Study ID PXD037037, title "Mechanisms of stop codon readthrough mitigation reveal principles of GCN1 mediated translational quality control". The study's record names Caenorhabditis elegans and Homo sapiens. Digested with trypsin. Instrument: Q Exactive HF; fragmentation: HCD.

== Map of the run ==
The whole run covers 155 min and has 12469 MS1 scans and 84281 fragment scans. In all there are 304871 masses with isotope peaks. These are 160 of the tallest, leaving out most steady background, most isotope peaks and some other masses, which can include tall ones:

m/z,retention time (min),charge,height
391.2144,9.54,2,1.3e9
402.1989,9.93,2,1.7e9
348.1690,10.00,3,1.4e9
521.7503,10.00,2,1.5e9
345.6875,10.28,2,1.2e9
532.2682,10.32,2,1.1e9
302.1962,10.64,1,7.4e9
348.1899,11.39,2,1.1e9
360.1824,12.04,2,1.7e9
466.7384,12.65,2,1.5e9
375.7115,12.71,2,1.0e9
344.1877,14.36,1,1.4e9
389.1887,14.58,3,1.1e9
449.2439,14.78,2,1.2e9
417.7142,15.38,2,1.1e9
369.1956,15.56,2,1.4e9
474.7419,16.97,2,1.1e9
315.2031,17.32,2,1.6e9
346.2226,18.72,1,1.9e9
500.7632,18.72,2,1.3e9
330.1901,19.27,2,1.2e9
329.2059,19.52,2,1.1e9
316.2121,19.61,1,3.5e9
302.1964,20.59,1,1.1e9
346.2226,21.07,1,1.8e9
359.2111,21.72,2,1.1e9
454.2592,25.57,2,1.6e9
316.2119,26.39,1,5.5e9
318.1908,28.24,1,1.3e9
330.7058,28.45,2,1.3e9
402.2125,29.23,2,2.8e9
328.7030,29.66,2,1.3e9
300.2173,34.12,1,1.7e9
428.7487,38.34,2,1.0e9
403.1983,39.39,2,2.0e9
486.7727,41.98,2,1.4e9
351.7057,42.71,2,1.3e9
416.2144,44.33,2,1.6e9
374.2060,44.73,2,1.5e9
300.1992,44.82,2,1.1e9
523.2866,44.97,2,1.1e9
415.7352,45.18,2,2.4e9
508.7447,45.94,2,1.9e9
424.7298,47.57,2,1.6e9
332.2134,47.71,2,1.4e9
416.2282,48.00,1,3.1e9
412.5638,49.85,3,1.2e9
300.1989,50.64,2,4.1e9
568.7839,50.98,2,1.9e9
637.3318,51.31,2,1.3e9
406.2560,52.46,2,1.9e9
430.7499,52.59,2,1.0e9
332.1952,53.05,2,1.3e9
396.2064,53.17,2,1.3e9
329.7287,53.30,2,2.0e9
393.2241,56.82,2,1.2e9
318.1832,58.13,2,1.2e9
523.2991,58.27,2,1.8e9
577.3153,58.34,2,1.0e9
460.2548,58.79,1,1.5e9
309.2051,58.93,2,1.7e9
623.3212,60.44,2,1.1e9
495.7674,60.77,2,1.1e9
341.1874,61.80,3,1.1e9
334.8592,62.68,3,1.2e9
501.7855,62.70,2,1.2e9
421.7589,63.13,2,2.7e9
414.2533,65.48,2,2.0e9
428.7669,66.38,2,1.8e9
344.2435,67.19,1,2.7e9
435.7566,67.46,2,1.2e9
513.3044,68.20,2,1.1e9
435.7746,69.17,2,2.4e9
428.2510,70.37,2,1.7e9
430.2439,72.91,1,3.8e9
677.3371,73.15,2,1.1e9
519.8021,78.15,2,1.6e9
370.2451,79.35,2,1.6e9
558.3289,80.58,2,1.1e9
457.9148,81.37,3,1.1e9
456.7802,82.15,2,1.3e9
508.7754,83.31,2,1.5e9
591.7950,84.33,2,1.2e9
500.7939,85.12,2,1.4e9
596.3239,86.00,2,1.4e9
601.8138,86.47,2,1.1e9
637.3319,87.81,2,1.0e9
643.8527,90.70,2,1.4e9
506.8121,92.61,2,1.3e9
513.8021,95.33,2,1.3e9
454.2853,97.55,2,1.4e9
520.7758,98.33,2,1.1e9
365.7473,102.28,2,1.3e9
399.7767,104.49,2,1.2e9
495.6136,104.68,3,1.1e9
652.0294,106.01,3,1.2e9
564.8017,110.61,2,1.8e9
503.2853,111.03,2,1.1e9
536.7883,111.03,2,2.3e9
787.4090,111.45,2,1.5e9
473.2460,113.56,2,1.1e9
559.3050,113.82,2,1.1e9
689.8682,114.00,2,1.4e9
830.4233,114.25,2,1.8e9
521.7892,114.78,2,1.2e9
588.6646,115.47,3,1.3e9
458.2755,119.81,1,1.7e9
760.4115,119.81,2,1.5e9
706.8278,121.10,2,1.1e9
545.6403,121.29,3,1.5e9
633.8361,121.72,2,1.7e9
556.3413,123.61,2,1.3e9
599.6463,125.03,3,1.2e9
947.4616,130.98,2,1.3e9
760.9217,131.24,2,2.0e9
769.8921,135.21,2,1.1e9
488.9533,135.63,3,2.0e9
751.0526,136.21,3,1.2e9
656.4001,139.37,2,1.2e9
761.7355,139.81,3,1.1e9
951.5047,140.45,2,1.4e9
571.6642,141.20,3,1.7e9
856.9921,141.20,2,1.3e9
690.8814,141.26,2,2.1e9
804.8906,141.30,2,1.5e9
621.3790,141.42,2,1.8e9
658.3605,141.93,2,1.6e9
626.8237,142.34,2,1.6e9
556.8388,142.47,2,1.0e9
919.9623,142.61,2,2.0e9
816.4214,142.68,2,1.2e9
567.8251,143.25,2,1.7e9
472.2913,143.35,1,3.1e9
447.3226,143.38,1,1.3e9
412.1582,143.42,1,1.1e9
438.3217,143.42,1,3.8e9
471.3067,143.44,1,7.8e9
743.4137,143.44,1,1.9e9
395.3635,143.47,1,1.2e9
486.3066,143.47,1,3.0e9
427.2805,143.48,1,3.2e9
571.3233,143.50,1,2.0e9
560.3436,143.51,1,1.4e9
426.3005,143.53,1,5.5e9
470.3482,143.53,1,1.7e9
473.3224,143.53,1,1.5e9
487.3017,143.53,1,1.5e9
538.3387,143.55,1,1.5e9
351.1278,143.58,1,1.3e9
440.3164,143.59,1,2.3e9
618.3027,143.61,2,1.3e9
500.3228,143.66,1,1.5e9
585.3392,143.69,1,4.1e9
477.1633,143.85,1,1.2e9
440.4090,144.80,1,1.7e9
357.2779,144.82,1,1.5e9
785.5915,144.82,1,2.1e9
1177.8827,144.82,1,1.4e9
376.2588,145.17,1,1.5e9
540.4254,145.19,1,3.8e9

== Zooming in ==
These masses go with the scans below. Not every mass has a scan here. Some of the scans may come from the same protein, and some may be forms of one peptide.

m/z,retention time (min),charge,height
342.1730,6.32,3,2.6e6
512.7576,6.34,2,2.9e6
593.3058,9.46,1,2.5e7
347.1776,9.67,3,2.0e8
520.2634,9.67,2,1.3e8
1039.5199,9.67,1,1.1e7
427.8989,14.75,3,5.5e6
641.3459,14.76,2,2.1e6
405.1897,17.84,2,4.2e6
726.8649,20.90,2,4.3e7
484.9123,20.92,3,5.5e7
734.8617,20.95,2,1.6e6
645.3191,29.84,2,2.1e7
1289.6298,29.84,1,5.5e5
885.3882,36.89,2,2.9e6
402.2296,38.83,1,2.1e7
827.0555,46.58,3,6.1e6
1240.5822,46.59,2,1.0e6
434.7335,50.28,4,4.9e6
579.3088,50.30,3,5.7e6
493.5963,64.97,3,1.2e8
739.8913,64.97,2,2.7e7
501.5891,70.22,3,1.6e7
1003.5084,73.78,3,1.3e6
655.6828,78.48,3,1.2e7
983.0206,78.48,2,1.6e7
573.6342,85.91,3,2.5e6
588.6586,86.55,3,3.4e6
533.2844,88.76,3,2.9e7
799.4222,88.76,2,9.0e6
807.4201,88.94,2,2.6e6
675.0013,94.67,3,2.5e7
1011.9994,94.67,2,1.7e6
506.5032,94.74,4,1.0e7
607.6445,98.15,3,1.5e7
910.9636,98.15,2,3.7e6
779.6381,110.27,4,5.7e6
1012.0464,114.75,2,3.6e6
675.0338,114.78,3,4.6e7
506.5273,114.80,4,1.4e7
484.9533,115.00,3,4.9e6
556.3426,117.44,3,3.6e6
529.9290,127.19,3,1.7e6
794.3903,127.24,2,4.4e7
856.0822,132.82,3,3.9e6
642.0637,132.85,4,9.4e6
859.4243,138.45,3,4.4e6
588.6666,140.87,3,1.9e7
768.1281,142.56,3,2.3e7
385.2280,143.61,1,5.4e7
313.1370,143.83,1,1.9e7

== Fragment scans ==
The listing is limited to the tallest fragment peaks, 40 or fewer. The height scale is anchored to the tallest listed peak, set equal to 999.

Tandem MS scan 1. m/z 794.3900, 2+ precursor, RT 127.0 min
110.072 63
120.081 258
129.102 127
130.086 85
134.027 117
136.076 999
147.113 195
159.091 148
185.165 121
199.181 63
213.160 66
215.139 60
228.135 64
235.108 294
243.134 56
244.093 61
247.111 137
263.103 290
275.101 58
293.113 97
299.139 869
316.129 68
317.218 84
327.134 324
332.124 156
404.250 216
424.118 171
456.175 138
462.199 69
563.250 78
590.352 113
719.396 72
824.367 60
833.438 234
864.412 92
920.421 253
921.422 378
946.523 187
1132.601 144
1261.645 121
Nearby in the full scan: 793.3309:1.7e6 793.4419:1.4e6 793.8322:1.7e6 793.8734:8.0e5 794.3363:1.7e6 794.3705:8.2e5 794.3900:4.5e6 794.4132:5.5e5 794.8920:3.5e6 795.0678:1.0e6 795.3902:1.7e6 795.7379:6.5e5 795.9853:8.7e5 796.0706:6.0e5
Best match: YYEWLNESVSGIK [99%]
Matched peaks: 136.076 is imm Y; 299.139 is a2; 327.134 is b2; 833.438 is y8; 404.250 is y4; 147.113 is y1; 946.523 is y9; 159.091 is imm W; 1132.601 is y10; 456.175 is b3; 129.102 is y1-H2O; 1261.645 is y11; 590.352 is y6; 293.113 is internal YE; 130.086 is y1-NH3; 317.218 is y3; 719.396 is y7; 316.129 is internal EW; 228.135 is internal LN; 244.093 is internal NE; 275.101 is internal YE-H2O

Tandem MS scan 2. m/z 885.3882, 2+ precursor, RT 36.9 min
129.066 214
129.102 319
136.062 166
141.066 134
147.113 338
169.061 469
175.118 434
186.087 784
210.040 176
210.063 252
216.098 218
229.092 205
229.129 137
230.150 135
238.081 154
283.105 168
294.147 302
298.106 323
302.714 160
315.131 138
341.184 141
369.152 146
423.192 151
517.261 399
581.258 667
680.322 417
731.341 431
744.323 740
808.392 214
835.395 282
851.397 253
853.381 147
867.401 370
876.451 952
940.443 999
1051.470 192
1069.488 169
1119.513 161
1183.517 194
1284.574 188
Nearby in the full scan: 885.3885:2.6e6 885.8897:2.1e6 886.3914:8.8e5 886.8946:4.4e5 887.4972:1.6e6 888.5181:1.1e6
Best match: GQEGNTNEPVYGTEM(ox)K [99%]
Matched peaks: 940.443 is y8; 876.451 is y8-CH4SO; 186.087 is b2; 744.323 is y6; 581.258 is y5; 169.061 is b2-NH3; 680.322 is y6-CH4SO; 517.261 is y5-CH4SO; 147.113 is y1; 298.106 is b3-NH3; 129.102 is y1-H2O; 294.147 is y2; 216.098 is internal NT; 1183.517 is y10; 1051.470 is y9-H2O; 1284.574 is y11; 1069.488 is y9; 423.192 is y3; 853.381 is parent-CH4SO(2+); 315.131 is b3; 230.150 is y2-CH4SO

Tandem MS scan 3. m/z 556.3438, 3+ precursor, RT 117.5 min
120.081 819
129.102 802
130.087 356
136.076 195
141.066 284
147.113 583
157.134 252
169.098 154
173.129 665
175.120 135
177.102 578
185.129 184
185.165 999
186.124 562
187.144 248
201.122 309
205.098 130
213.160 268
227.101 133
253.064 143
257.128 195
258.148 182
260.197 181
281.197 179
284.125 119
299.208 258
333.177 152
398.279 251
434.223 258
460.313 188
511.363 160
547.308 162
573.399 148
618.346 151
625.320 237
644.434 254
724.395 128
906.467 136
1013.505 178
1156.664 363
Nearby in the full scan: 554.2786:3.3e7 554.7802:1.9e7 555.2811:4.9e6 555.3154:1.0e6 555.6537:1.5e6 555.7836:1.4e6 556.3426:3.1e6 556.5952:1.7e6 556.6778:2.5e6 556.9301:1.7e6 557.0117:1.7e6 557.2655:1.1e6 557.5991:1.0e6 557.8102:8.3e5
Best match: LVGKIPADTQAISLIK [99%]
Matched peaks: 185.165 is a2; 129.102 is y1-H2O; 147.113 is y1; 1156.664 is y11; 130.087 is y1-NH3; 213.160 is b2; 299.208 is internal GKI; 644.434 is y6; 398.279 is b4; 187.144 is y3(2+); 460.313 is y4; 260.197 is y2; 511.363 is b5; 573.399 is y5; 284.125 is internal PAD

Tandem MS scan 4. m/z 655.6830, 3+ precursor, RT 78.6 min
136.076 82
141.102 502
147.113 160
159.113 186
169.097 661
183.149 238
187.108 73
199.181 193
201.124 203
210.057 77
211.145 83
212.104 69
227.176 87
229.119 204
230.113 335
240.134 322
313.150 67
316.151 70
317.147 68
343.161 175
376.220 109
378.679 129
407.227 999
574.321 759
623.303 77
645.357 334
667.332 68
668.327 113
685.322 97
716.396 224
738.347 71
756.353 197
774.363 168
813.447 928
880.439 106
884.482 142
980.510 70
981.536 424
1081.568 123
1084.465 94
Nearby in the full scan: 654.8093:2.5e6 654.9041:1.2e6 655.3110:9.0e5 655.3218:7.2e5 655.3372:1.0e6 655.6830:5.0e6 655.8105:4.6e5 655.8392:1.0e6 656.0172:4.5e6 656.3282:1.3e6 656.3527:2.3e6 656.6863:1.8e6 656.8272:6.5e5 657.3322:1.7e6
Best match: VESTQASAPIPAPAAPTTQK [99%]
Matched peaks: 407.227 is y8(2+); 813.447 is y8; 574.321 is y5; 169.097 is internal AP; 141.102 is internal AP-CO; 981.536 is y10; 230.113 is internal TQ; 645.357 is y6; 240.134 is internal APA; 183.149 is internal PI-CO; 716.396 is y7; 229.119 is b2; 201.124 is a2; 756.353 is b8-H2O; 774.363 is b8; 147.113 is y1; 884.482 is y9; 376.220 is y3; 685.322 is b7-H2O; 211.145 is internal PI; 316.151 is b3; 212.104 is internal TQ-H2O; 317.147 is internal STQ

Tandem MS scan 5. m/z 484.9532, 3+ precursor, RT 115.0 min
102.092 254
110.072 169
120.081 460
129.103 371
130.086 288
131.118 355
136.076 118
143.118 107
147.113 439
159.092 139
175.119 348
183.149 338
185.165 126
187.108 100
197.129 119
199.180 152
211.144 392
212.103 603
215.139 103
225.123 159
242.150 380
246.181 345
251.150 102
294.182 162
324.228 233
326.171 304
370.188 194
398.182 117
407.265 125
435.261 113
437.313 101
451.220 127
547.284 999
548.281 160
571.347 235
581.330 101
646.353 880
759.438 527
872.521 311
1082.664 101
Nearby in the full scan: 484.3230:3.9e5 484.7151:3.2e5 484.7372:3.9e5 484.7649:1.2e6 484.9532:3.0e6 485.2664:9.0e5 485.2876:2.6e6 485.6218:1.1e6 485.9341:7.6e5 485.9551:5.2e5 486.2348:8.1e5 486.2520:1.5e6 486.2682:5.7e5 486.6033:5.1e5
Best match: LQEPLLLVGK(cm)ER [70%]
Matched peaks: 547.284 is y4; 646.353 is y5; 759.438 is y6; 242.150 is b2; 175.119 is y1; 872.521 is y7; 324.228 is internal PLL; 225.123 is b2-NH3; 451.220 is b4-NH3; 437.313 is internal PLLL; 1082.664 is y9; 581.330 is b5

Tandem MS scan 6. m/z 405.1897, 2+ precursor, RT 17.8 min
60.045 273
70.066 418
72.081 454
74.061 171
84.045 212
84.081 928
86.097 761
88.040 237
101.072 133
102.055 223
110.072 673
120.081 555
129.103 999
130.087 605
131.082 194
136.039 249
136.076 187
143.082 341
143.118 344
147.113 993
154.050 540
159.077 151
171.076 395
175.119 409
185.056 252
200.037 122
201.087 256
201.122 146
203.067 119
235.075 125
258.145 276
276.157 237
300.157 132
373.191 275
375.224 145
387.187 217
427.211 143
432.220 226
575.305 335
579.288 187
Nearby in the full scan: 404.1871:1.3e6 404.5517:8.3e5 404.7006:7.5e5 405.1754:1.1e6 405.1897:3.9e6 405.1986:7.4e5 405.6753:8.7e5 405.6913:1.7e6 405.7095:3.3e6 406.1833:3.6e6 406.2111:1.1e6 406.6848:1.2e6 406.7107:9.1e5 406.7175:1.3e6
Best match: SM(ox)AEVEK [99%]
Matched peaks: 129.103 is y1-H2O; 147.113 is y1; 84.081 is imm K-NH3; 130.087 is y1-NH3; 72.081 is imm V; 171.076 is b2-CH4SO; 575.305 is y5; 258.145 is y2-H2O; 373.191 is parent-CH4SO(2+); 60.045 is a1; 276.157 is y2; 102.055 is imm E; 84.045 is imm E-H2O; 375.224 is y3; 300.157 is internal AEV; 235.075 is b2

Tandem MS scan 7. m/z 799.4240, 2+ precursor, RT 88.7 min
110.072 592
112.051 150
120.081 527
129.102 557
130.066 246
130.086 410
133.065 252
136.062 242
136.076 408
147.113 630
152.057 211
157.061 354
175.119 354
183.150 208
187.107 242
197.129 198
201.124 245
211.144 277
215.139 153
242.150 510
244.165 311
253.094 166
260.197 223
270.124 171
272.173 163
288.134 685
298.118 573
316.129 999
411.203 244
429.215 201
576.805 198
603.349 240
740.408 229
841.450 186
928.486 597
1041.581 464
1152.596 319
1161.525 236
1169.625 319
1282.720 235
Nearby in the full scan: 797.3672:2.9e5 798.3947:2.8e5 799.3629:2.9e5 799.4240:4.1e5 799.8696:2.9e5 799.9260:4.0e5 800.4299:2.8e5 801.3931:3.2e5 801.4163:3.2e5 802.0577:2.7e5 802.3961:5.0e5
Best match: EWIQLSTHNQTLK [99%]
Matched peaks: 316.129 is b2; 288.134 is a2; 147.113 is y1; 928.486 is y8; 110.072 is imm H; 298.118 is b2-H2O; 129.102 is y1-H2O; 242.150 is internal IQ; 1041.581 is y9; 130.086 is y1-NH3; 1152.596 is y10-NH3; 1169.625 is y10; 201.124 is internal LS; 411.203 is b3-H2O; 603.349 is y5; 1282.720 is y11; 740.408 is y6; 260.197 is y2; 429.215 is b3; 197.129 is internal TL-H2O; 576.805 is y10-NH3(2+); 841.450 is y7; 215.139 is internal TL

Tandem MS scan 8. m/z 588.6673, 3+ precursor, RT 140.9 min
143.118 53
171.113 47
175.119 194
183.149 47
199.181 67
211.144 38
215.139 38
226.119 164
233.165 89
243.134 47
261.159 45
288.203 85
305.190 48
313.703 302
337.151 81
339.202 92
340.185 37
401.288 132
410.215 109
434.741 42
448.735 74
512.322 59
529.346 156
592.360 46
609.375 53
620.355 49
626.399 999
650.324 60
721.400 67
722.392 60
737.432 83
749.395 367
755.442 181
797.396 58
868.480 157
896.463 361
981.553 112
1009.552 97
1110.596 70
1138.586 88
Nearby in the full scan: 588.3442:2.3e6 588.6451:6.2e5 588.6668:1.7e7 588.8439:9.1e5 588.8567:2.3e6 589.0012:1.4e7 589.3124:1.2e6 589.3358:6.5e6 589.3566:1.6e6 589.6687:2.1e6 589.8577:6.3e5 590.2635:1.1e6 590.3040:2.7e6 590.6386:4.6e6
Best match: VN(-nh3)GRPLEFLEPQILR [70%]
Matched peaks: 626.399 is y5; 749.395 is b7; 896.463 is b8; 313.703 is y5(2+); 175.119 is y1; 755.442 is y6; 226.119 is a3; 529.346 is y4; 401.288 is y3; 981.553 is a9; 410.215 is b4; 1009.552 is b9; 339.202 is internal PQI; 233.165 is internal FL-CO; 1138.586 is b10; 288.203 is y2; 737.432 is y6-H2O; 448.735 is b8(2+); 1110.596 is a10; 721.400 is a7; 512.322 is y4-NH3; 609.375 is y5-NH3; 620.355 is b6; 305.190 is y5-NH3(2+); 243.134 is internal LE; 183.149 is internal PL-CO; 592.360 is a6; 261.159 is internal FL; 211.144 is internal PL; 215.139 is internal LE-CO; 340.185 is internal PLE

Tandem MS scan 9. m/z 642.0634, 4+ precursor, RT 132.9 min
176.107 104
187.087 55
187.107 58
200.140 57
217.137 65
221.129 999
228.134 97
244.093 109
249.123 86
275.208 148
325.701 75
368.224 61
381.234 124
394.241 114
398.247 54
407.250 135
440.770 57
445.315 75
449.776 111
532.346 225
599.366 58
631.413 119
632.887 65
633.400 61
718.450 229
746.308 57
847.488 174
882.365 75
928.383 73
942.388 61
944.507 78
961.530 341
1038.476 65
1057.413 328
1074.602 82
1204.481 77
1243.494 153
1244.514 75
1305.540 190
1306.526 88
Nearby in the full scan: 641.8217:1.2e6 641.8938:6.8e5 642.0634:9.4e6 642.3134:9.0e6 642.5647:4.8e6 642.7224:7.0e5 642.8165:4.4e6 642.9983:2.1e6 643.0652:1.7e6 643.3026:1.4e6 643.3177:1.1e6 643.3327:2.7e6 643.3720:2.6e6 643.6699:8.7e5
Best match: TFDDQSRYYEWLNESVSGIKK [99%]
Matched peaks: 221.129 is a2; 961.530 is y9; 718.450 is y7; 532.346 is y5; 1305.540 is b10; 847.488 is y8; 275.208 is y2; 631.413 is y6; 244.093 is internal DQ; 228.134 is internal LN; 249.123 is b2; 944.507 is y9-NH3; 445.315 is y4; 187.107 is internal SV; 200.140 is internal LN-CO; 746.308 is b11(2+)

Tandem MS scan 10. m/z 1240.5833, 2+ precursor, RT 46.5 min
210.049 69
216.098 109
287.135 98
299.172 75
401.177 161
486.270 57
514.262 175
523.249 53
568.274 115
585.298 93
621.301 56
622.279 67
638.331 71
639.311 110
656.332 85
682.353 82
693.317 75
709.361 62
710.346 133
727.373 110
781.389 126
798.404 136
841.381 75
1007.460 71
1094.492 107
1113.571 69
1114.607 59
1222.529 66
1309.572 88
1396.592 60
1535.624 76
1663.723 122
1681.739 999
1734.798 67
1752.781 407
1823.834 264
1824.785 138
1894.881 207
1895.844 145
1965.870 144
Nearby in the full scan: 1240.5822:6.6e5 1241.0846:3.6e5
Best match: TNANLAAAAPSTSSGASKEDEETEK isolated at M+1 [99%]
Matched peaks: 1681.739 is y16; 1752.781 is y17; 1823.834 is y18; 1894.881 is y19; 514.262 is b5; 401.177 is b4; 1965.870 is y20; 798.404 is b9; 710.346 is b8-NH3; 781.389 is b9-NH3; 1663.723 is y16-H2O; 568.274 is b6-NH3; 727.373 is b8; 639.311 is b7-NH3; 216.098 is b2; 1094.492 is y9; 287.135 is b3; 585.298 is b6; 1309.572 is y12; 656.332 is b7; 299.172 is internal ANL; 841.381 is y16(2+); 1007.460 is y8; 638.331 is b7-H2O; 1734.798 is y17-H2O; 1222.529 is y11; 709.361 is b8-H2O; 1396.592 is y13; 486.270 is a5

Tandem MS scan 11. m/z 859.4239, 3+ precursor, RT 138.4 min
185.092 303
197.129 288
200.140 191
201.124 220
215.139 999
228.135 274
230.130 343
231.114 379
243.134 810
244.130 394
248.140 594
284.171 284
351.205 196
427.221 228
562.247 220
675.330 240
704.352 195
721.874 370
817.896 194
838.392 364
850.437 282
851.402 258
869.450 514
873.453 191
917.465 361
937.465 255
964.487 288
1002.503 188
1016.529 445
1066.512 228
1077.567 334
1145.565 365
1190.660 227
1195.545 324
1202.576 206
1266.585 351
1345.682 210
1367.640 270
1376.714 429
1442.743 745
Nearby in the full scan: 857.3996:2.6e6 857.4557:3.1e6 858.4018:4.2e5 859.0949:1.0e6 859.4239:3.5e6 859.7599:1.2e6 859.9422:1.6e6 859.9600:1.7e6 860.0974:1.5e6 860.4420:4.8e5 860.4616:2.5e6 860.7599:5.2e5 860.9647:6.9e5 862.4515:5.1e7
Best match: ELLNGQSAQGPLTAEEVYLMM(ox)HK isolated at M+1 [50%]; ELLNGQSAQGPLTAEEVYLM(ox)MHK isolated at M+1 [35%]; ELLN(deam)GQSAQGPLTAEEVYLM(ox)MHK [10%]
Matched peaks for the leading candidate: 215.139 is a2; 243.134 is b2; 838.392 is y6; 1266.585 is y10; 1195.545 is y9; 284.171 is y2; 1367.640 is y11; 937.465 is y7; 675.330 is y5; 1066.512 is y8; 562.247 is y4; 817.896 is y14(2+); 1002.503 is y8-CH4SO

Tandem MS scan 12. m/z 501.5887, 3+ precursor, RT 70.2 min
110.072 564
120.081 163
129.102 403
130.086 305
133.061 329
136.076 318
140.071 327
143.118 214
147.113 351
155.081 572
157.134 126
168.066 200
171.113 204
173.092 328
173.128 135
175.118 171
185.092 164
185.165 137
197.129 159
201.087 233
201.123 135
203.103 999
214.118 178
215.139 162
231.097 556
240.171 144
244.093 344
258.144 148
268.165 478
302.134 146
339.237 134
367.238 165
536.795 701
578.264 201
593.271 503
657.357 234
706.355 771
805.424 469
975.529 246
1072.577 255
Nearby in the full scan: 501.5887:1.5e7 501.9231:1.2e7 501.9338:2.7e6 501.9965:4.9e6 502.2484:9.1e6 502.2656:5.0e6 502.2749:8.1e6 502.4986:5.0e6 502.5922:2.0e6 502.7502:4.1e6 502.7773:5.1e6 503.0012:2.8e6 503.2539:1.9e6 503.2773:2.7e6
Best match: TEAEPGLVIC(cam)ER(cit)K [85%]
Matched peaks: 203.103 is a2; 706.355 is y5; 536.795 is y9(2+); 155.081 is internal PG; 231.097 is b2; 593.271 is y4; 268.165 is internal PGL; 805.424 is y6; 129.102 is y1-H2O; 147.113 is y1; 173.092 is internal EA-CO; 130.086 is y1-NH3; 1072.577 is y9; 975.529 is y8; 201.087 is internal EA; 143.118 is internal GL-CO; 171.113 is internal GL; 302.134 is b3

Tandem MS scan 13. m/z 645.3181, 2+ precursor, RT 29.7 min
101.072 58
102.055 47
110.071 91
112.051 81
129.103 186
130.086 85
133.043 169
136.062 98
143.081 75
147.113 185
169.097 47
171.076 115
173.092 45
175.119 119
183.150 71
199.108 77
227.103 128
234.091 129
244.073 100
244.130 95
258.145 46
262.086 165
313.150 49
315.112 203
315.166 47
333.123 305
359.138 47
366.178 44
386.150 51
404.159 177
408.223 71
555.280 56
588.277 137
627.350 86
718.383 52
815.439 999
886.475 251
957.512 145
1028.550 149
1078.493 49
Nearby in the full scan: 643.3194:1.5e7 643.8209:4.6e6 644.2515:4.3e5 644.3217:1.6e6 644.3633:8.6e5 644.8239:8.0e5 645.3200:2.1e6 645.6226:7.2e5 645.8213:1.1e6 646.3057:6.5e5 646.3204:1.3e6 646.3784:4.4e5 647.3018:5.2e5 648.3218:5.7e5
Best match: C(cam)TAAAPAASTAAAR [90%]
Matched peaks: 815.439 is y9; 333.123 is b3; 886.475 is y10; 315.112 is b3-H2O; 404.159 is b4; 133.043 is a1; 262.086 is b2; 1028.550 is y12; 957.512 is y11; 234.091 is a2; 175.119 is y1; 244.073 is b2-H2O; 244.130 is internal TAA; 143.081 is internal AA; 408.223 is y9(2+); 718.383 is y8; 386.150 is b4-H2O; 169.097 is internal AP; 315.166 is internal TAAA; 173.092 is internal TA

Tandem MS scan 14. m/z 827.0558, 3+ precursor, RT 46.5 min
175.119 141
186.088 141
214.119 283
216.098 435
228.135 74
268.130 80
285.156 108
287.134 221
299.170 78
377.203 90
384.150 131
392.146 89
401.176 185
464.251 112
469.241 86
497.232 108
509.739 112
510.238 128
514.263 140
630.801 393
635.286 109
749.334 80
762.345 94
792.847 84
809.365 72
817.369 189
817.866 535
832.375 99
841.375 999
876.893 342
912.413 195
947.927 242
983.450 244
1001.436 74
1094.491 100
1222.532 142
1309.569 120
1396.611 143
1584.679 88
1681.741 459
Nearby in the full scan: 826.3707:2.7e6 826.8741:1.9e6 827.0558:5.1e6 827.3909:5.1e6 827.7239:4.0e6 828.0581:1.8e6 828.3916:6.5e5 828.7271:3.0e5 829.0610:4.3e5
Best match: TNANLAAAAPSTSSGASKEDEETEK [99%]
Matched peaks: 841.375 is y16(2+); 1681.741 is y16; 216.098 is b2; 876.893 is y17(2+); 214.119 is internal AAA; 983.450 is y20(2+); 947.927 is y19(2+); 287.134 is b3; 912.413 is y18(2+); 401.176 is b4; 1396.611 is y13; 1222.532 is y11; 186.088 is internal NA; 514.263 is b5; 384.150 is b4-NH3; 1309.569 is y12; 635.286 is y5; 497.232 is b5-NH3; 285.156 is internal AAAA; 1094.491 is y9; 832.375 is y16-H2O(2+); 377.203 is y3; 1584.679 is y15; 792.847 is y15(2+); 749.334 is y14(2+); 299.170 is internal ANL; 228.135 is internal NL

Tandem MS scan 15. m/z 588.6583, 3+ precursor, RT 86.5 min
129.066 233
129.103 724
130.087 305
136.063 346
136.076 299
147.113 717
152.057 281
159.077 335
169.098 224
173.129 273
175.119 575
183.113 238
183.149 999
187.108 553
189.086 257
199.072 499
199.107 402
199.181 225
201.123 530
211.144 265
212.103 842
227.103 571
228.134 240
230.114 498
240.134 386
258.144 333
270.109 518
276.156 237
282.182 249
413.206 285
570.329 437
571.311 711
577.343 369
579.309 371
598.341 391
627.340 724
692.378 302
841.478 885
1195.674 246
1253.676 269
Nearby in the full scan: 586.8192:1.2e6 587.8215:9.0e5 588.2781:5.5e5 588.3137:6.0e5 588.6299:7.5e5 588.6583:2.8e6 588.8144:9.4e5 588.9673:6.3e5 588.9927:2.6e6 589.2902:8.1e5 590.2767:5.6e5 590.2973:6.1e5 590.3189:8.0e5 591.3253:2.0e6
Best match: ASAAPIPEK(cm)PEIQVQK [35%]
Matched peaks: 841.478 is y7; 212.103 is b3-H2O; 129.103 is y1-H2O; 627.340 is y10(2+); 147.113 is y1; 230.114 is b3; 240.134 is internal AAP; 159.077 is b2; 258.144 is y2-NH3; 130.087 is y1-NH3; 413.206 is internal PEK(cm); 1253.676 is y10; 282.182 is internal API

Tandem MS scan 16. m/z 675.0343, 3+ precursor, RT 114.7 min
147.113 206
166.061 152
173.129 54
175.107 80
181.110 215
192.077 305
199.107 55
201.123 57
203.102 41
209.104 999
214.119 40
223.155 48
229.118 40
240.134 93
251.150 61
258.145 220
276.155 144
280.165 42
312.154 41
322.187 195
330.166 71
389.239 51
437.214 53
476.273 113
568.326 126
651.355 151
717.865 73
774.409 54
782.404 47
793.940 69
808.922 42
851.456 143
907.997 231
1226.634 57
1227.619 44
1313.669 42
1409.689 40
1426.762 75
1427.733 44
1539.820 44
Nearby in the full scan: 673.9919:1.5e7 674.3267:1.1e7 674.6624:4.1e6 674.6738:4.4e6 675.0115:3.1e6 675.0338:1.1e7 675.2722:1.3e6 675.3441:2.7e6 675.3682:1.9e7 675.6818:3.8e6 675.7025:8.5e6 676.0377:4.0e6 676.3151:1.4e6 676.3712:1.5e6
Best match: AHLDTIEQLREQISIEK [99%]
Matched peaks: 209.104 is b2; 907.997 is y15(2+); 258.145 is y2-H2O; 181.110 is a2; 147.113 is y1; 322.187 is b3; 651.355 is y16(3+); 276.155 is y2; 851.456 is y14(2+); 476.273 is y4; 717.865 is b12(2+); 330.166 is internal LDT; 793.940 is y13(2+); 251.150 is internal HL; 201.123 is internal IS; 774.409 is b13(2+); 173.129 is internal IS-CO; 437.214 is b4; 389.239 is y3; 223.155 is internal HL-CO; 808.922 is b14-H2O(2+); 312.154 is internal LDT-H2O; 229.118 is internal LD

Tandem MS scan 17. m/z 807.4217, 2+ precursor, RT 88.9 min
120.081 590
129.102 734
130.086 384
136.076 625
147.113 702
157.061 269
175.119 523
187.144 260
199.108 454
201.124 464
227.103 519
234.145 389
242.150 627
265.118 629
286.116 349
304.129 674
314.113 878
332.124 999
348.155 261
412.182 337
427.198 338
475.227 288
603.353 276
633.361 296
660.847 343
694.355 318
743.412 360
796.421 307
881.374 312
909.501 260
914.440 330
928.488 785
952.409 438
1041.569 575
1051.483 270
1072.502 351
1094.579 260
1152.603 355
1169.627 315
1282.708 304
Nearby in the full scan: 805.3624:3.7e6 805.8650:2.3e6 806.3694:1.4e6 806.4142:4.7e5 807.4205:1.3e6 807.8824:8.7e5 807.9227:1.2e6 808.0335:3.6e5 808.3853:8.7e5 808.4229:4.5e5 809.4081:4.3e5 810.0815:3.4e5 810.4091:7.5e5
Relative to scan 7, the neutral mass is about 16.00 Da heavier. Recurring here: scan 7's y1, y8, y9, y10 and y11. Shifted by that mass: that scan's b2 to 332.124.
Best match: EW(ox)IQLSTHNQTLK [75%]
Matched peaks: 332.124 is b2; 314.113 is b2-H2O; 928.488 is y8; 129.102 is y1-H2O; 147.113 is y1; 304.129 is a2; 1041.569 is y9; 130.086 is y1-NH3; 1152.603 is y10-NH3; 427.198 is b3-H2O; 1169.627 is y10; 1282.708 is y11

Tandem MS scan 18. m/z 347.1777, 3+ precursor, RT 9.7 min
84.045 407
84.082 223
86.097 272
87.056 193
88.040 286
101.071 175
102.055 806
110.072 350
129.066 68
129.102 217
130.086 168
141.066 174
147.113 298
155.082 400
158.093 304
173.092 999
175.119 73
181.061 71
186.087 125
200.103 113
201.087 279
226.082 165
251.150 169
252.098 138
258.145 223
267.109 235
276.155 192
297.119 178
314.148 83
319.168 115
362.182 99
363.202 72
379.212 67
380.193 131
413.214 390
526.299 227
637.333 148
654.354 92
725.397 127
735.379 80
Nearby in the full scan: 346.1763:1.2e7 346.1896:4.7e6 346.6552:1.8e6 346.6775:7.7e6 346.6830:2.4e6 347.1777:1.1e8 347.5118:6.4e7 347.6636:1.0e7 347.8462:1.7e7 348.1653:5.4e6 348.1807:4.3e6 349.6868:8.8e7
Best match: AENAQLHEK [99%]
Matched peaks: 173.092 is a2; 102.055 is imm E; 84.045 is imm E-H2O; 413.214 is y3; 110.072 is imm H; 158.093 is internal NA-CO; 147.113 is y1; 201.087 is b2; 86.097 is imm L/I; 267.109 is internal HE; 526.299 is y4; 84.082 is imm K-NH3; 258.145 is y2-H2O; 129.102 is y1-H2O; 87.056 is imm N; 276.155 is y2; 297.119 is b3-H2O; 101.071 is imm Q; 251.150 is internal LH; 130.086 is y1-NH3; 637.333 is y5-NH3; 380.193 is internal LHE; 725.397 is y6; 186.087 is internal NA; 319.168 is y5-NH3(2+); 200.103 is internal AQ; 362.182 is internal LHE-H2O; 654.354 is y5; 314.148 is internal NAQ; 363.202 is y6(2+); 379.212 is internal QLH

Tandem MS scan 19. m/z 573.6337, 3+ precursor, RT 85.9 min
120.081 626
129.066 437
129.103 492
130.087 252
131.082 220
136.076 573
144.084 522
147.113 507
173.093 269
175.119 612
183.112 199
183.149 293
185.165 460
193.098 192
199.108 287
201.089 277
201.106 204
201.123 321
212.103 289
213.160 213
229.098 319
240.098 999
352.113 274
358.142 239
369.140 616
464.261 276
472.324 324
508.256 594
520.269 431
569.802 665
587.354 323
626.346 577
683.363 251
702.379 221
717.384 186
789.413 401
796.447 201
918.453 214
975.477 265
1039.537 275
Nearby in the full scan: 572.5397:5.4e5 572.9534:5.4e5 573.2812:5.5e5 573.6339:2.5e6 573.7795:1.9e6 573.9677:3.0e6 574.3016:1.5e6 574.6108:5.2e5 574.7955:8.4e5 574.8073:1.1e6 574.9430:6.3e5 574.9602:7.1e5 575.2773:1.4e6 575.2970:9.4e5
Best match: (pyro)-QQEVIVNELNHREK [99%]
Matched peaks: 240.098 is b2; 569.802 is y9(2+); 369.140 is b3; 626.346 is y10(2+); 147.113 is y1; 129.103 is y1-H2O; 520.269 is y8(2+); 212.103 is a2; 1039.537 is y8; 352.113 is b3-NH3; 130.087 is y1-NH3; 683.363 is y5; 796.447 is y6

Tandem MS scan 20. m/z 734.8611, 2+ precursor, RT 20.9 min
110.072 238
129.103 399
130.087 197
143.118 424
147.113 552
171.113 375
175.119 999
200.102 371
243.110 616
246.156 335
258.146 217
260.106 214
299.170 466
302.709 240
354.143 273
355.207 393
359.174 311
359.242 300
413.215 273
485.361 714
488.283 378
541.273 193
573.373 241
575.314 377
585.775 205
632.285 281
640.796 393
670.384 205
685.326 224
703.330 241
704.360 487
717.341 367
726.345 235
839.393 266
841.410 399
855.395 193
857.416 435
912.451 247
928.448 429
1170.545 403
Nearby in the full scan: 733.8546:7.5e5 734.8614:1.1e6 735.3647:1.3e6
Best match: VAQNQAH(ox)ESELAR [75%]
Matched peaks: 175.119 is y1; 243.110 is internal QN; 704.360 is y6; 299.170 is b3; 857.416 is y7; 928.448 is y8; 143.118 is a2; 1170.545 is y10; 640.796 is y11-H2O(2+); 488.283 is y4; 575.314 is y5; 171.113 is b2; 200.102 is internal AQ; 246.156 is y2; 359.242 is y3; 413.215 is b4; 354.143 is internal AH(ox)E; 839.393 is y7-H2O; 110.072 is imm H; 726.345 is parent-NH3(2+); 685.326 is y12(2+); 585.775 is y10(2+); 541.273 is b5

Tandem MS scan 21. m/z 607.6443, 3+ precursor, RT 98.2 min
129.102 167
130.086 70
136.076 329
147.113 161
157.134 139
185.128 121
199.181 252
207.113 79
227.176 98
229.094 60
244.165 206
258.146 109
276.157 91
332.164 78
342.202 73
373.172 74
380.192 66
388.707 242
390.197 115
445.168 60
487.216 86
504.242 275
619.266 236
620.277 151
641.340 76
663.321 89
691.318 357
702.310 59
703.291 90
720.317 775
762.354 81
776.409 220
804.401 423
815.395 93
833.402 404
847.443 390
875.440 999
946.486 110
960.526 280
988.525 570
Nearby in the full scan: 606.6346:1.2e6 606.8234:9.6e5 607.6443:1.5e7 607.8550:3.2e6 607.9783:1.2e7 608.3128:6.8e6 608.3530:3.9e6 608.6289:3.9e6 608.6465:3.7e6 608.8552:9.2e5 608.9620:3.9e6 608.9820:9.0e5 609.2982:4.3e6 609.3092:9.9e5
Best match: AYNRDALALLTDNNEK [99%]
Matched peaks: 875.440 is b8; 720.317 is y6; 988.525 is b9; 804.401 is b7; 833.402 is y7; 847.443 is a8; 691.318 is b6; 136.076 is imm Y; 960.526 is a9; 504.242 is y4; 199.181 is internal LL-CO; 619.266 is y5; 776.409 is a7; 129.102 is y1-H2O; 147.113 is y1; 620.277 is b5; 157.134 is internal AL-CO; 185.128 is internal AL; 390.197 is y3; 946.486 is y8; 258.146 is y2-H2O; 227.176 is internal LL; 815.395 is y7-H2O; 276.157 is y2; 703.291 is y6-NH3; 663.321 is a6; 487.216 is y4-NH3; 207.113 is a2; 373.172 is y3-NH3; 130.086 is y1-NH3; 229.094 is internal NN; 445.168 is internal TDNN; 702.310 is y6-H2O

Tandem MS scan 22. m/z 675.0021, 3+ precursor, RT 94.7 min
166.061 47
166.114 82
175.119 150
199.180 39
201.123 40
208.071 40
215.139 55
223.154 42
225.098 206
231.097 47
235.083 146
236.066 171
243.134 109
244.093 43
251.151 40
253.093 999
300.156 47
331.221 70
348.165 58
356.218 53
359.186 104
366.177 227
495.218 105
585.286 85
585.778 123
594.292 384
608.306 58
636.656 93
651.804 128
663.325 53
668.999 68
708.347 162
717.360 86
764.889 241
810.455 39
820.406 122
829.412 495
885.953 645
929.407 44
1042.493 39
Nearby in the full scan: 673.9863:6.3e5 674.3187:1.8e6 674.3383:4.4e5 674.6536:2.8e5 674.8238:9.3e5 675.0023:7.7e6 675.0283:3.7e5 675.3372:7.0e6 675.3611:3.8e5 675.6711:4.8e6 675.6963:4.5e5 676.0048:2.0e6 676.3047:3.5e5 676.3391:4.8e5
Best match: DHLELIDQLNDEQERR [99%]
Matched peaks: 253.093 is b2; 885.953 is y14(2+); 829.412 is y13(2+); 594.292 is y9(2+); 764.889 is y12(2+); 366.177 is b3; 225.098 is a2; 708.347 is y11(2+); 175.119 is y1; 235.083 is b2-H2O; 651.804 is y10(2+); 585.778 is y9-NH3(2+); 820.406 is y13-H2O(2+); 243.134 is internal LE; 495.218 is b4; 359.186 is y5(2+); 636.656 is y15(3+); 717.360 is y5; 585.286 is y9-H2O(2+); 166.114 is y2(2+); 331.221 is y2; 668.999 is parent-H2O(3+); 348.165 is b3-H2O; 608.306 is b5; 215.139 is internal LE-CO; 356.218 is internal LEL; 929.407 is y7-NH3; 244.093 is internal DQ; 223.154 is internal HL-CO; 251.151 is internal HL; 1042.493 is y8-NH3

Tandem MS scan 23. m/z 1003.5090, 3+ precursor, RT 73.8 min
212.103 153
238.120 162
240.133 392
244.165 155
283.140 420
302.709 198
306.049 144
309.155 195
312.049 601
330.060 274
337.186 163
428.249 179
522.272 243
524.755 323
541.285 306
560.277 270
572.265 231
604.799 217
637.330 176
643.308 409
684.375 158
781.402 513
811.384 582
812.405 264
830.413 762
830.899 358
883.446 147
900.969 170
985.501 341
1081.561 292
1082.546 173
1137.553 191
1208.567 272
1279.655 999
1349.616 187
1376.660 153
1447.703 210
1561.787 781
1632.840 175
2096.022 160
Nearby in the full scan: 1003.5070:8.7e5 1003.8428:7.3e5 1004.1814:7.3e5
Best match: K(cm)AQDAAPAPASAAPAAPNAPTPTAQQQPSPK [35%]
Matched peaks: 1279.655 is y12; 1561.787 is y15; 811.384 is b8; 781.402 is y15(2+); 283.140 is internal APN; 643.308 is b6; 240.133 is b2-H2O; 524.755 is b11-H2O(2+); 541.285 is y10(2+); 1081.561 is y10; 1208.567 is b13; 560.277 is b12-H2O(2+); 572.265 is b5; 604.799 is b13(2+); 1447.703 is b16; 1137.553 is b12; 428.249 is y4; 1632.840 is y16; 900.969 is y18(2+); 337.186 is internal APAP; 684.375 is y6; 244.165 is y2; 212.103 is internal PN; 1376.660 is b15; 883.446 is y8

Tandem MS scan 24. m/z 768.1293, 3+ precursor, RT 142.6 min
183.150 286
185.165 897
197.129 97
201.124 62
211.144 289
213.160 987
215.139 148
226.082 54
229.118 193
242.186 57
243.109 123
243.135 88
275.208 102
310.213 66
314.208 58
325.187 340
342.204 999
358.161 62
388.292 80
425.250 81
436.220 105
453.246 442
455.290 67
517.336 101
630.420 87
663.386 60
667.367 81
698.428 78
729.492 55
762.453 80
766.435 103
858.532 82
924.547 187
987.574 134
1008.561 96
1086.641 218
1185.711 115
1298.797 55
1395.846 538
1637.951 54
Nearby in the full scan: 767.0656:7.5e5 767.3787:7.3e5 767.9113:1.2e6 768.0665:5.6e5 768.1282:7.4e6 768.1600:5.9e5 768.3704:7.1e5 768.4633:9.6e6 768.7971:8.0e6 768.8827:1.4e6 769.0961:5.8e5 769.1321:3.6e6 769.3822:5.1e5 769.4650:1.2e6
Best match: IVEIPLNQPLVVEEVIELKK [99%]
Matched peaks: 342.204 is b3; 213.160 is b2; 185.165 is a2; 1395.846 is y12; 453.246 is internal PLNQ; 325.187 is internal PLN; 211.144 is internal IP; 183.150 is internal IP-CO; 1086.641 is y9; 229.118 is internal VE; 924.547 is y16(2+); 215.139 is internal EI-CO; 987.574 is y8; 243.109 is internal NQ; 1185.711 is y10; 275.208 is y2; 517.336 is y4; 243.135 is internal EI; 630.420 is y5; 858.532 is y7; 667.367 is internal PLVVEE; 388.292 is y3; 762.453 is y13(2+); 698.428 is y12(2+); 455.290 is b4; 310.213 is internal PLV; 358.161 is internal VEE; 201.124 is internal VE-CO; 663.386 is internal PLNQPL; 314.208 is a3; 242.186 is internal LK; 1298.797 is y11; 729.492 is y6; 1637.951 is y14

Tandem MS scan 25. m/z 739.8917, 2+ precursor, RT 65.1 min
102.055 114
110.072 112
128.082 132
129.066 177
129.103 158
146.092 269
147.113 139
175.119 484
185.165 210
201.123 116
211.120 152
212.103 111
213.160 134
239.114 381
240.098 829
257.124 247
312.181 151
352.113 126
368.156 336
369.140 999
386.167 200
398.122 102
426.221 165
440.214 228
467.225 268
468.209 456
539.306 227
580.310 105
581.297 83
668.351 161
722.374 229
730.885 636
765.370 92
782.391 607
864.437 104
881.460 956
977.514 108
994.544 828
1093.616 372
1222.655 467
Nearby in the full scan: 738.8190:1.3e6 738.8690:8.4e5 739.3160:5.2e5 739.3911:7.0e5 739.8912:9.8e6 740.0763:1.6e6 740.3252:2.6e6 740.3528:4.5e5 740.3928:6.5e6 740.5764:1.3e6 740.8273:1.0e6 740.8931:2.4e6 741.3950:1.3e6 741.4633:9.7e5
Best match: QQEVIVNELNHR [99%]
Matched peaks: 369.140 is b3-NH3; 881.460 is y7; 240.098 is b2-NH3; 994.544 is y8; 730.885 is parent-H2O(2+); 782.391 is y6; 175.119 is y1; 1222.655 is y10; 468.209 is b4-NH3; 239.114 is b2-H2O; 1093.616 is y9; 368.156 is b3-H2O; 467.225 is b4-H2O; 257.124 is b2; 539.306 is y4; 185.165 is internal VI-CO; 386.167 is b3; 426.221 is y3; 668.351 is y5; 312.181 is y2; 213.160 is internal VI; 102.055 is imm E; 110.072 is imm H; 977.514 is y8-NH3; 580.310 is b5-H2O; 864.437 is y7-NH3; 765.370 is y6-NH3; 581.297 is b5-NH3

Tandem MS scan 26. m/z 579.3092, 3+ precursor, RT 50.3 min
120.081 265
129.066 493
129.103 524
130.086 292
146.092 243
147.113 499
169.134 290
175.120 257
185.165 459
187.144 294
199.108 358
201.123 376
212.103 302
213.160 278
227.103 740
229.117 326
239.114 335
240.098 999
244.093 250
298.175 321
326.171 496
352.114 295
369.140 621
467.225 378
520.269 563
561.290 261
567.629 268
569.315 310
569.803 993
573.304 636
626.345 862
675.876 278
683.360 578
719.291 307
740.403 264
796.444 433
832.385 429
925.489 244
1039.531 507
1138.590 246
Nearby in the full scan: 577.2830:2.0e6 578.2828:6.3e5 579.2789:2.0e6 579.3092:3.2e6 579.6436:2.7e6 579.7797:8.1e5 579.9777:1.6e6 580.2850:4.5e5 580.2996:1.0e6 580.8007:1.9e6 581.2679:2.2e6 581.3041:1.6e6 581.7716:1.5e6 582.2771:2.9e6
Against scan 19, this peptide measures about 17.03 Da heavier. Shared peaks include that scan's y1, y5, y6, y8, y8(2+), y9(2+) and y10(2+).
Best match: QQEVIVNELNHREK [99%]
Matched peaks: 240.098 is b2-NH3; 569.803 is y9(2+); 626.345 is y10(2+); 573.304 is parent-H2O(3+); 369.140 is b3-NH3; 683.360 is y5; 520.269 is y8(2+); 129.103 is y1-H2O; 1039.531 is y8; 147.113 is y1; 185.165 is internal VI-CO; 796.444 is y6; 467.225 is b4-H2O; 201.123 is internal EV-CO; 239.114 is b2-H2O; 229.117 is internal EV; 569.315 is y4; 130.086 is y1-NH3; 675.876 is y11(2+); 213.160 is internal VI; 740.403 is y12(2+); 561.290 is y9-NH3(2+); 244.093 is internal NE; 1138.590 is y9; 925.489 is y7

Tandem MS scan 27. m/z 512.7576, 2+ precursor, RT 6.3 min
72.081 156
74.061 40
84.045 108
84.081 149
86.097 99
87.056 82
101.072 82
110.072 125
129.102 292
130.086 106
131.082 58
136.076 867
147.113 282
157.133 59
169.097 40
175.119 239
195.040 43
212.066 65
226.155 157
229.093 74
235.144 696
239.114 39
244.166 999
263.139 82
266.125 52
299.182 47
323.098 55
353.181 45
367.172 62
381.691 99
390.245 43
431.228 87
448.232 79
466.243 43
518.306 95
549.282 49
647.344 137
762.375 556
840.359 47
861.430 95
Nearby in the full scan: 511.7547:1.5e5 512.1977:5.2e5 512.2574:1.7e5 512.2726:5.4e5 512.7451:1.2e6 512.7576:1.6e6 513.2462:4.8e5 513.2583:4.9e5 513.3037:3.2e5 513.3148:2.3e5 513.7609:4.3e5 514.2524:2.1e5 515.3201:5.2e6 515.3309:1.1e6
Best match: YVDEQSKR [99%]
Matched peaks: 136.076 is imm Y; 235.144 is a2; 762.375 is y6; 175.119 is y1; 72.081 is imm V; 84.081 is imm K-NH3; 647.344 is y5; 84.045 is imm E-H2O; 381.691 is y6(2+); 518.306 is y4; 861.430 is y7; 431.228 is y7(2+); 101.072 is imm Q; 263.139 is b2; 390.245 is y3

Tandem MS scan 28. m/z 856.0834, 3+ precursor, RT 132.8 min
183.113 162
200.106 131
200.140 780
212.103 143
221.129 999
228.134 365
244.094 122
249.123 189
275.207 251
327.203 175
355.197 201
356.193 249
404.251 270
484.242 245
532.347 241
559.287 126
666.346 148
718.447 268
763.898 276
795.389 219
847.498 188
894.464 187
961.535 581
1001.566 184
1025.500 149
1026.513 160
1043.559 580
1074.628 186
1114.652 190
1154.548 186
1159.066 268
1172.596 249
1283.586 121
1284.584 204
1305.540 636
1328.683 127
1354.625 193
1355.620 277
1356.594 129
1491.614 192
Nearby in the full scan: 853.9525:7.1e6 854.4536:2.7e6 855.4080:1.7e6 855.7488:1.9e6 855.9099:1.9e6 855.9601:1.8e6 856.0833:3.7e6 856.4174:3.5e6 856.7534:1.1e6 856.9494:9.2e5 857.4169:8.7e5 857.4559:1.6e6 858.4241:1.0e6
Best match: TFDDQSRYYEWLNESVSGIKK isolated at M+1 [90%]
Matched peaks: 221.129 is a2; 1305.540 is b10; 961.535 is y9; 718.447 is y7; 1159.066 is y19(2+); 275.207 is y2; 532.347 is y5; 1491.614 is b11; 249.123 is b2; 847.498 is y8; 1074.628 is y10

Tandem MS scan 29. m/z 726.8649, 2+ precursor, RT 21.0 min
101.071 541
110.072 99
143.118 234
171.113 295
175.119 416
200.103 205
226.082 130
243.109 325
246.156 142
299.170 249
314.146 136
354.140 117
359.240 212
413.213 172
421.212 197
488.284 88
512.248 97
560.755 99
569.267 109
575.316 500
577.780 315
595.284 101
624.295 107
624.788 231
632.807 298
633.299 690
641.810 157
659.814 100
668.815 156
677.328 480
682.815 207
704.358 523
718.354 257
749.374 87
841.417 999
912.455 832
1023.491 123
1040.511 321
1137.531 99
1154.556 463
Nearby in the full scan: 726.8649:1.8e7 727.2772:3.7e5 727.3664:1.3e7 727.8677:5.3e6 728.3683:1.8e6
Best match: VAQNQAHESELAR [99%]
Matched peaks: 841.417 is y7; 912.455 is y8; 633.299 is y11-NH3(2+); 101.071 is imm Q; 704.358 is y6; 575.316 is y5; 677.328 is y12(2+); 1154.556 is y10; 175.119 is y1; 243.109 is internal QN; 1040.511 is y9; 577.780 is y10(2+); 632.807 is y11-H2O(2+); 171.113 is b2; 718.354 is parent-NH3(2+); 299.170 is b3; 143.118 is a2; 359.240 is y3; 200.103 is internal AQ; 421.212 is y7(2+); 413.213 is b4; 641.810 is y11(2+); 668.815 is y12-NH3(2+); 246.156 is y2; 314.146 is internal AQN; 1023.491 is y9-NH3; 354.140 is internal HES; 569.267 is y10-NH3(2+); 595.284 is b6-NH3; 110.072 is imm H; 1137.531 is y10-NH3; 512.248 is y9-NH3(2+); 488.284 is y4; 749.374 is b7

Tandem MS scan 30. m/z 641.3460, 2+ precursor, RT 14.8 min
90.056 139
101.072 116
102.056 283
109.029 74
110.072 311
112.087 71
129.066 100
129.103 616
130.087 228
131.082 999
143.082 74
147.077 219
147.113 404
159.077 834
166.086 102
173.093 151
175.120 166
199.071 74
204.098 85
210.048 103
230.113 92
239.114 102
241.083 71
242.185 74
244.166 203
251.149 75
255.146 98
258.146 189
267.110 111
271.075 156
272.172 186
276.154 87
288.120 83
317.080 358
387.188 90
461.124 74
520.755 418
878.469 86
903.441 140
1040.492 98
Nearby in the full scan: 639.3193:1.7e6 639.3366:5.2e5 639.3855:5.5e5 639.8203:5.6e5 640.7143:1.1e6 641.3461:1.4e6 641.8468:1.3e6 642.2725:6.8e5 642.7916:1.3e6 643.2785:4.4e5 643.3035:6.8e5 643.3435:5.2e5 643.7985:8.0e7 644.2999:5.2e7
Best match: KLHEQLEQEK [99%]
Matched peaks: 129.103 is y1-H2O; 520.755 is y8(2+); 147.113 is y1; 110.072 is imm H; 102.056 is imm E; 130.087 is y1-NH3; 258.146 is y2-H2O; 903.441 is y7; 101.072 is imm Q; 1040.492 is y8; 387.188 is y3-NH3; 276.154 is y2; 878.469 is b7; 242.185 is b2

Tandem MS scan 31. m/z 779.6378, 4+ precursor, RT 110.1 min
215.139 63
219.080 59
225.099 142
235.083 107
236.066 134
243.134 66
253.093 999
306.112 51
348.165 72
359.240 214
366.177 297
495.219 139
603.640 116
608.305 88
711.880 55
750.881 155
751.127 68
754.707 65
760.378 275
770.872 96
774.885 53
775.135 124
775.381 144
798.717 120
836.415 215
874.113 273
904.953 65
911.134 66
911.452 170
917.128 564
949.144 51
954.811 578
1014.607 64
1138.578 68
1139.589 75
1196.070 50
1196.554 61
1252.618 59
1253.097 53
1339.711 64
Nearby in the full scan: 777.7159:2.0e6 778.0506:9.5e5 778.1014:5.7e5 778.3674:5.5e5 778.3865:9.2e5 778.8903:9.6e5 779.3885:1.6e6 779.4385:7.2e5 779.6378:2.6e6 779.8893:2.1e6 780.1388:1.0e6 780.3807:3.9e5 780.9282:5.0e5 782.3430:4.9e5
Best match: DHLELIDQLNDEQERRHQEELDALR isolated at M+1 [90%]
Matched peaks: 253.093 is b2; 954.811 is y23(3+); 917.128 is y22(3+); 366.177 is b3; 760.378 is y18(3+); 874.113 is y21(3+); 836.415 is b7; 359.240 is y3; 775.381 is parent-NH3(4+) 13C; 225.099 is a2; 495.219 is b4; 775.135 is parent-NH3(4+); 798.717 is y19(3+); 603.640 is y14(3+); 235.083 is b2-H2O; 608.305 is b5; 348.165 is b3-H2O; 243.134 is internal LE; 904.953 is y14(2+); 215.139 is internal LE-CO; 711.880 is y11(2+); 774.885 is parent-H2O(4+)

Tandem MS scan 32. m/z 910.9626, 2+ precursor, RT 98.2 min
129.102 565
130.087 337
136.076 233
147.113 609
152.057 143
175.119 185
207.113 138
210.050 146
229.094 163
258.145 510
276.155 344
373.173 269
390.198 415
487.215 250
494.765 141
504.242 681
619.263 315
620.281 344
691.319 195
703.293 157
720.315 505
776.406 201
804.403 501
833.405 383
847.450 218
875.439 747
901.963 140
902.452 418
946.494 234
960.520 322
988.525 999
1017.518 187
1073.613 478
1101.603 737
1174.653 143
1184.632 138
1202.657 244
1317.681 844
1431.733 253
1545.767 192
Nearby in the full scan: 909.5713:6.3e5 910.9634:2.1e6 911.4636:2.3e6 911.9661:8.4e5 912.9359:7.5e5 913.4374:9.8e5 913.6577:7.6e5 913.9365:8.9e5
The same neutral mass as scan 21, at another charge and at about the same time. Recurring here: that scan's y1, y2, y3, y4, y5, y6, y7 and y8.
Best match: AYNRDALALLTDNNEK [99%]
Matched peaks: 988.525 is b9; 1317.681 is b12; 875.439 is b8; 1101.603 is b10; 504.242 is y4; 147.113 is y1; 129.102 is y1-H2O; 258.145 is y2-H2O; 720.315 is y6; 804.403 is b7; 1073.613 is a10; 902.452 is parent-NH3(2+); 390.198 is y3; 833.405 is y7; 276.155 is y2; 620.281 is b5; 130.087 is y1-NH3; 619.263 is y5; 373.173 is y3-NH3; 1431.733 is b13; 487.215 is y4-NH3; 1202.657 is b11; 946.494 is y8; 136.076 is imm Y; 776.406 is a7; 691.319 is b6; 1545.767 is b14; 1017.518 is y9; 229.094 is internal NN; 703.293 is y6-NH3; 1174.653 is a11; 494.765 is b9(2+); 901.963 is parent-H2O(2+); 1184.632 is b11-H2O; 207.113 is a2

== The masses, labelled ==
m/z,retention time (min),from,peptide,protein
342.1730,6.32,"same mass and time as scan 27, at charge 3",YVDEQSKR,rps-16
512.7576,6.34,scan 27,YVDEQSKR,rps-16
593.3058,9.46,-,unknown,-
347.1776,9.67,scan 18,AENAQLHEK,tcc-1
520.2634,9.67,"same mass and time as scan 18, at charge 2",AENAQLHEK,tcc-1
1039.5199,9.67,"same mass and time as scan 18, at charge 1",AENAQLHEK,tcc-1
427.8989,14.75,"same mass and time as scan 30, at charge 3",KLHEQLEQEK,tcc-1
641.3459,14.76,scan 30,KLHEQLEQEK,tcc-1
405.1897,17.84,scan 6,SM(ox)AEVEK,gpdh-2
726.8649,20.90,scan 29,VAQNQAHESELAR,tcc-1
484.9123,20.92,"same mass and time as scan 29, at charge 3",VAQNQAHESELAR,tcc-1
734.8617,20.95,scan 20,VAQNQAH(ox)ESELAR (uncertain),"tcc-1, if the peptide is right"
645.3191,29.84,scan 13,C(cam)TAAAPAASTAAAR,tcc-1
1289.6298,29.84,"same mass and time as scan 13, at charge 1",C(cam)TAAAPAASTAAAR,tcc-1
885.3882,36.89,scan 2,GQEGNTNEPVYGTEM(ox)K,Insulin-degrading enzyme (O16249)
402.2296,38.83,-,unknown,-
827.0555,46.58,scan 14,TNANLAAAAPSTSSGASKEDEETEK,tcc-1
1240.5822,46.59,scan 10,TNANLAAAAPSTSSGASKEDEETEK isolated at M+1,tcc-1
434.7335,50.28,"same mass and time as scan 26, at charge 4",QQEVIVNELNHREK,tcc-1
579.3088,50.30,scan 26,QQEVIVNELNHREK,tcc-1
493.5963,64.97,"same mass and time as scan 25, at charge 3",QQEVIVNELNHR,tcc-1
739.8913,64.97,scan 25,QQEVIVNELNHR,tcc-1
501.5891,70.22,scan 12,TEAEPGLVIC(cam)ER(cit)K,tcc-1
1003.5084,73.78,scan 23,K(cm)AQDAAPAPASAAPAAPNAPTPTAQQQPSPK (only a guess),"tcc-1, if the peptide is right"
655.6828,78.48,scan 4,VESTQASAPIPAPAAPTTQK,tcc-1
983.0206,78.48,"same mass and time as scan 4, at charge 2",VESTQASAPIPAPAAPTTQK,tcc-1
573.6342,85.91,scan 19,(pyro)-QQEVIVNELNHREK,tcc-1
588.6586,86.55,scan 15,ASAAPIPEK(cm)PEIQVQK (only a guess),"tcc-1, if the peptide is right"
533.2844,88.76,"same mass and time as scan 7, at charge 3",EWIQLSTHNQTLK,tcc-1
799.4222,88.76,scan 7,EWIQLSTHNQTLK,tcc-1
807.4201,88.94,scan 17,EW(ox)IQLSTHNQTLK (uncertain),"tcc-1, if the peptide is right"
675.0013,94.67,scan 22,DHLELIDQLNDEQERR,tcc-1
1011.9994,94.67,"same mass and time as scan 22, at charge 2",DHLELIDQLNDEQERR,tcc-1
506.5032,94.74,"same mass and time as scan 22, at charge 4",DHLELIDQLNDEQERR,tcc-1
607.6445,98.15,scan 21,AYNRDALALLTDNNEK,tcc-1
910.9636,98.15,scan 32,AYNRDALALLTDNNEK,tcc-1
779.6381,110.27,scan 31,DHLELIDQLNDEQERRHQEELDALR isolated at M+1,tcc-1
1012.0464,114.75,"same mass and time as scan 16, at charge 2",AHLDTIEQLREQISIEK,tcc-1
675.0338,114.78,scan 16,AHLDTIEQLREQISIEK,tcc-1
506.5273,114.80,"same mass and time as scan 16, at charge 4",AHLDTIEQLREQISIEK,tcc-1
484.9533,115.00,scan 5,LQEPLLLVGK(cm)ER (uncertain),"rps-16, if the peptide is right"
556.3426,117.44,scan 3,LVGKIPADTQAISLIK,gpdh-2
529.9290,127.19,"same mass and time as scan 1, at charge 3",YYEWLNESVSGIK,tcc-1
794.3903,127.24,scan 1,YYEWLNESVSGIK,tcc-1
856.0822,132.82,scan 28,TFDDQSRYYEWLNESVSGIKK isolated at M+1,tcc-1
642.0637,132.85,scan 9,TFDDQSRYYEWLNESVSGIKK,tcc-1
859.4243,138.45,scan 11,ELLNGQSAQGPLTAEEVYLMM(ox)HK isolated at M+1 (modification uncertain),gpdh-2
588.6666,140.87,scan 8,VN(-nh3)GRPLEFLEPQILR (uncertain),"rps-16, if the peptide is right"
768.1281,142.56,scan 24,IVEIPLNQPLVVEEVIELKK,tcc-1
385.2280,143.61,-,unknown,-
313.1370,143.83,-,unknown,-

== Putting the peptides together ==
- Scans 1, 4, 7, 9, 10, 12, 13, 14, 16, 18, 19, 21, 22, 24, 25, 26, 28, 29, 30, 31 and 32: 17 peptides of Ribosome-binding protein 1 (tcc-1, Q9GRZ9). These scans cover residues 41-56, 120-139, 236-248, 315-324, 358-370, 429-459, 476-520, 523-531, 546-558, 574-594, 619-632 and 648-672 of its 676 residues. Scans 15, 17, 20 and 23 may belong here too.
- Scans 3, 6 and 11: 3 peptides of Probable glycerol-3-phosphate dehydrogenase 2 (gpdh-2, P34517). These scans cover residues 138-153 and 326-355 of its 392 residues.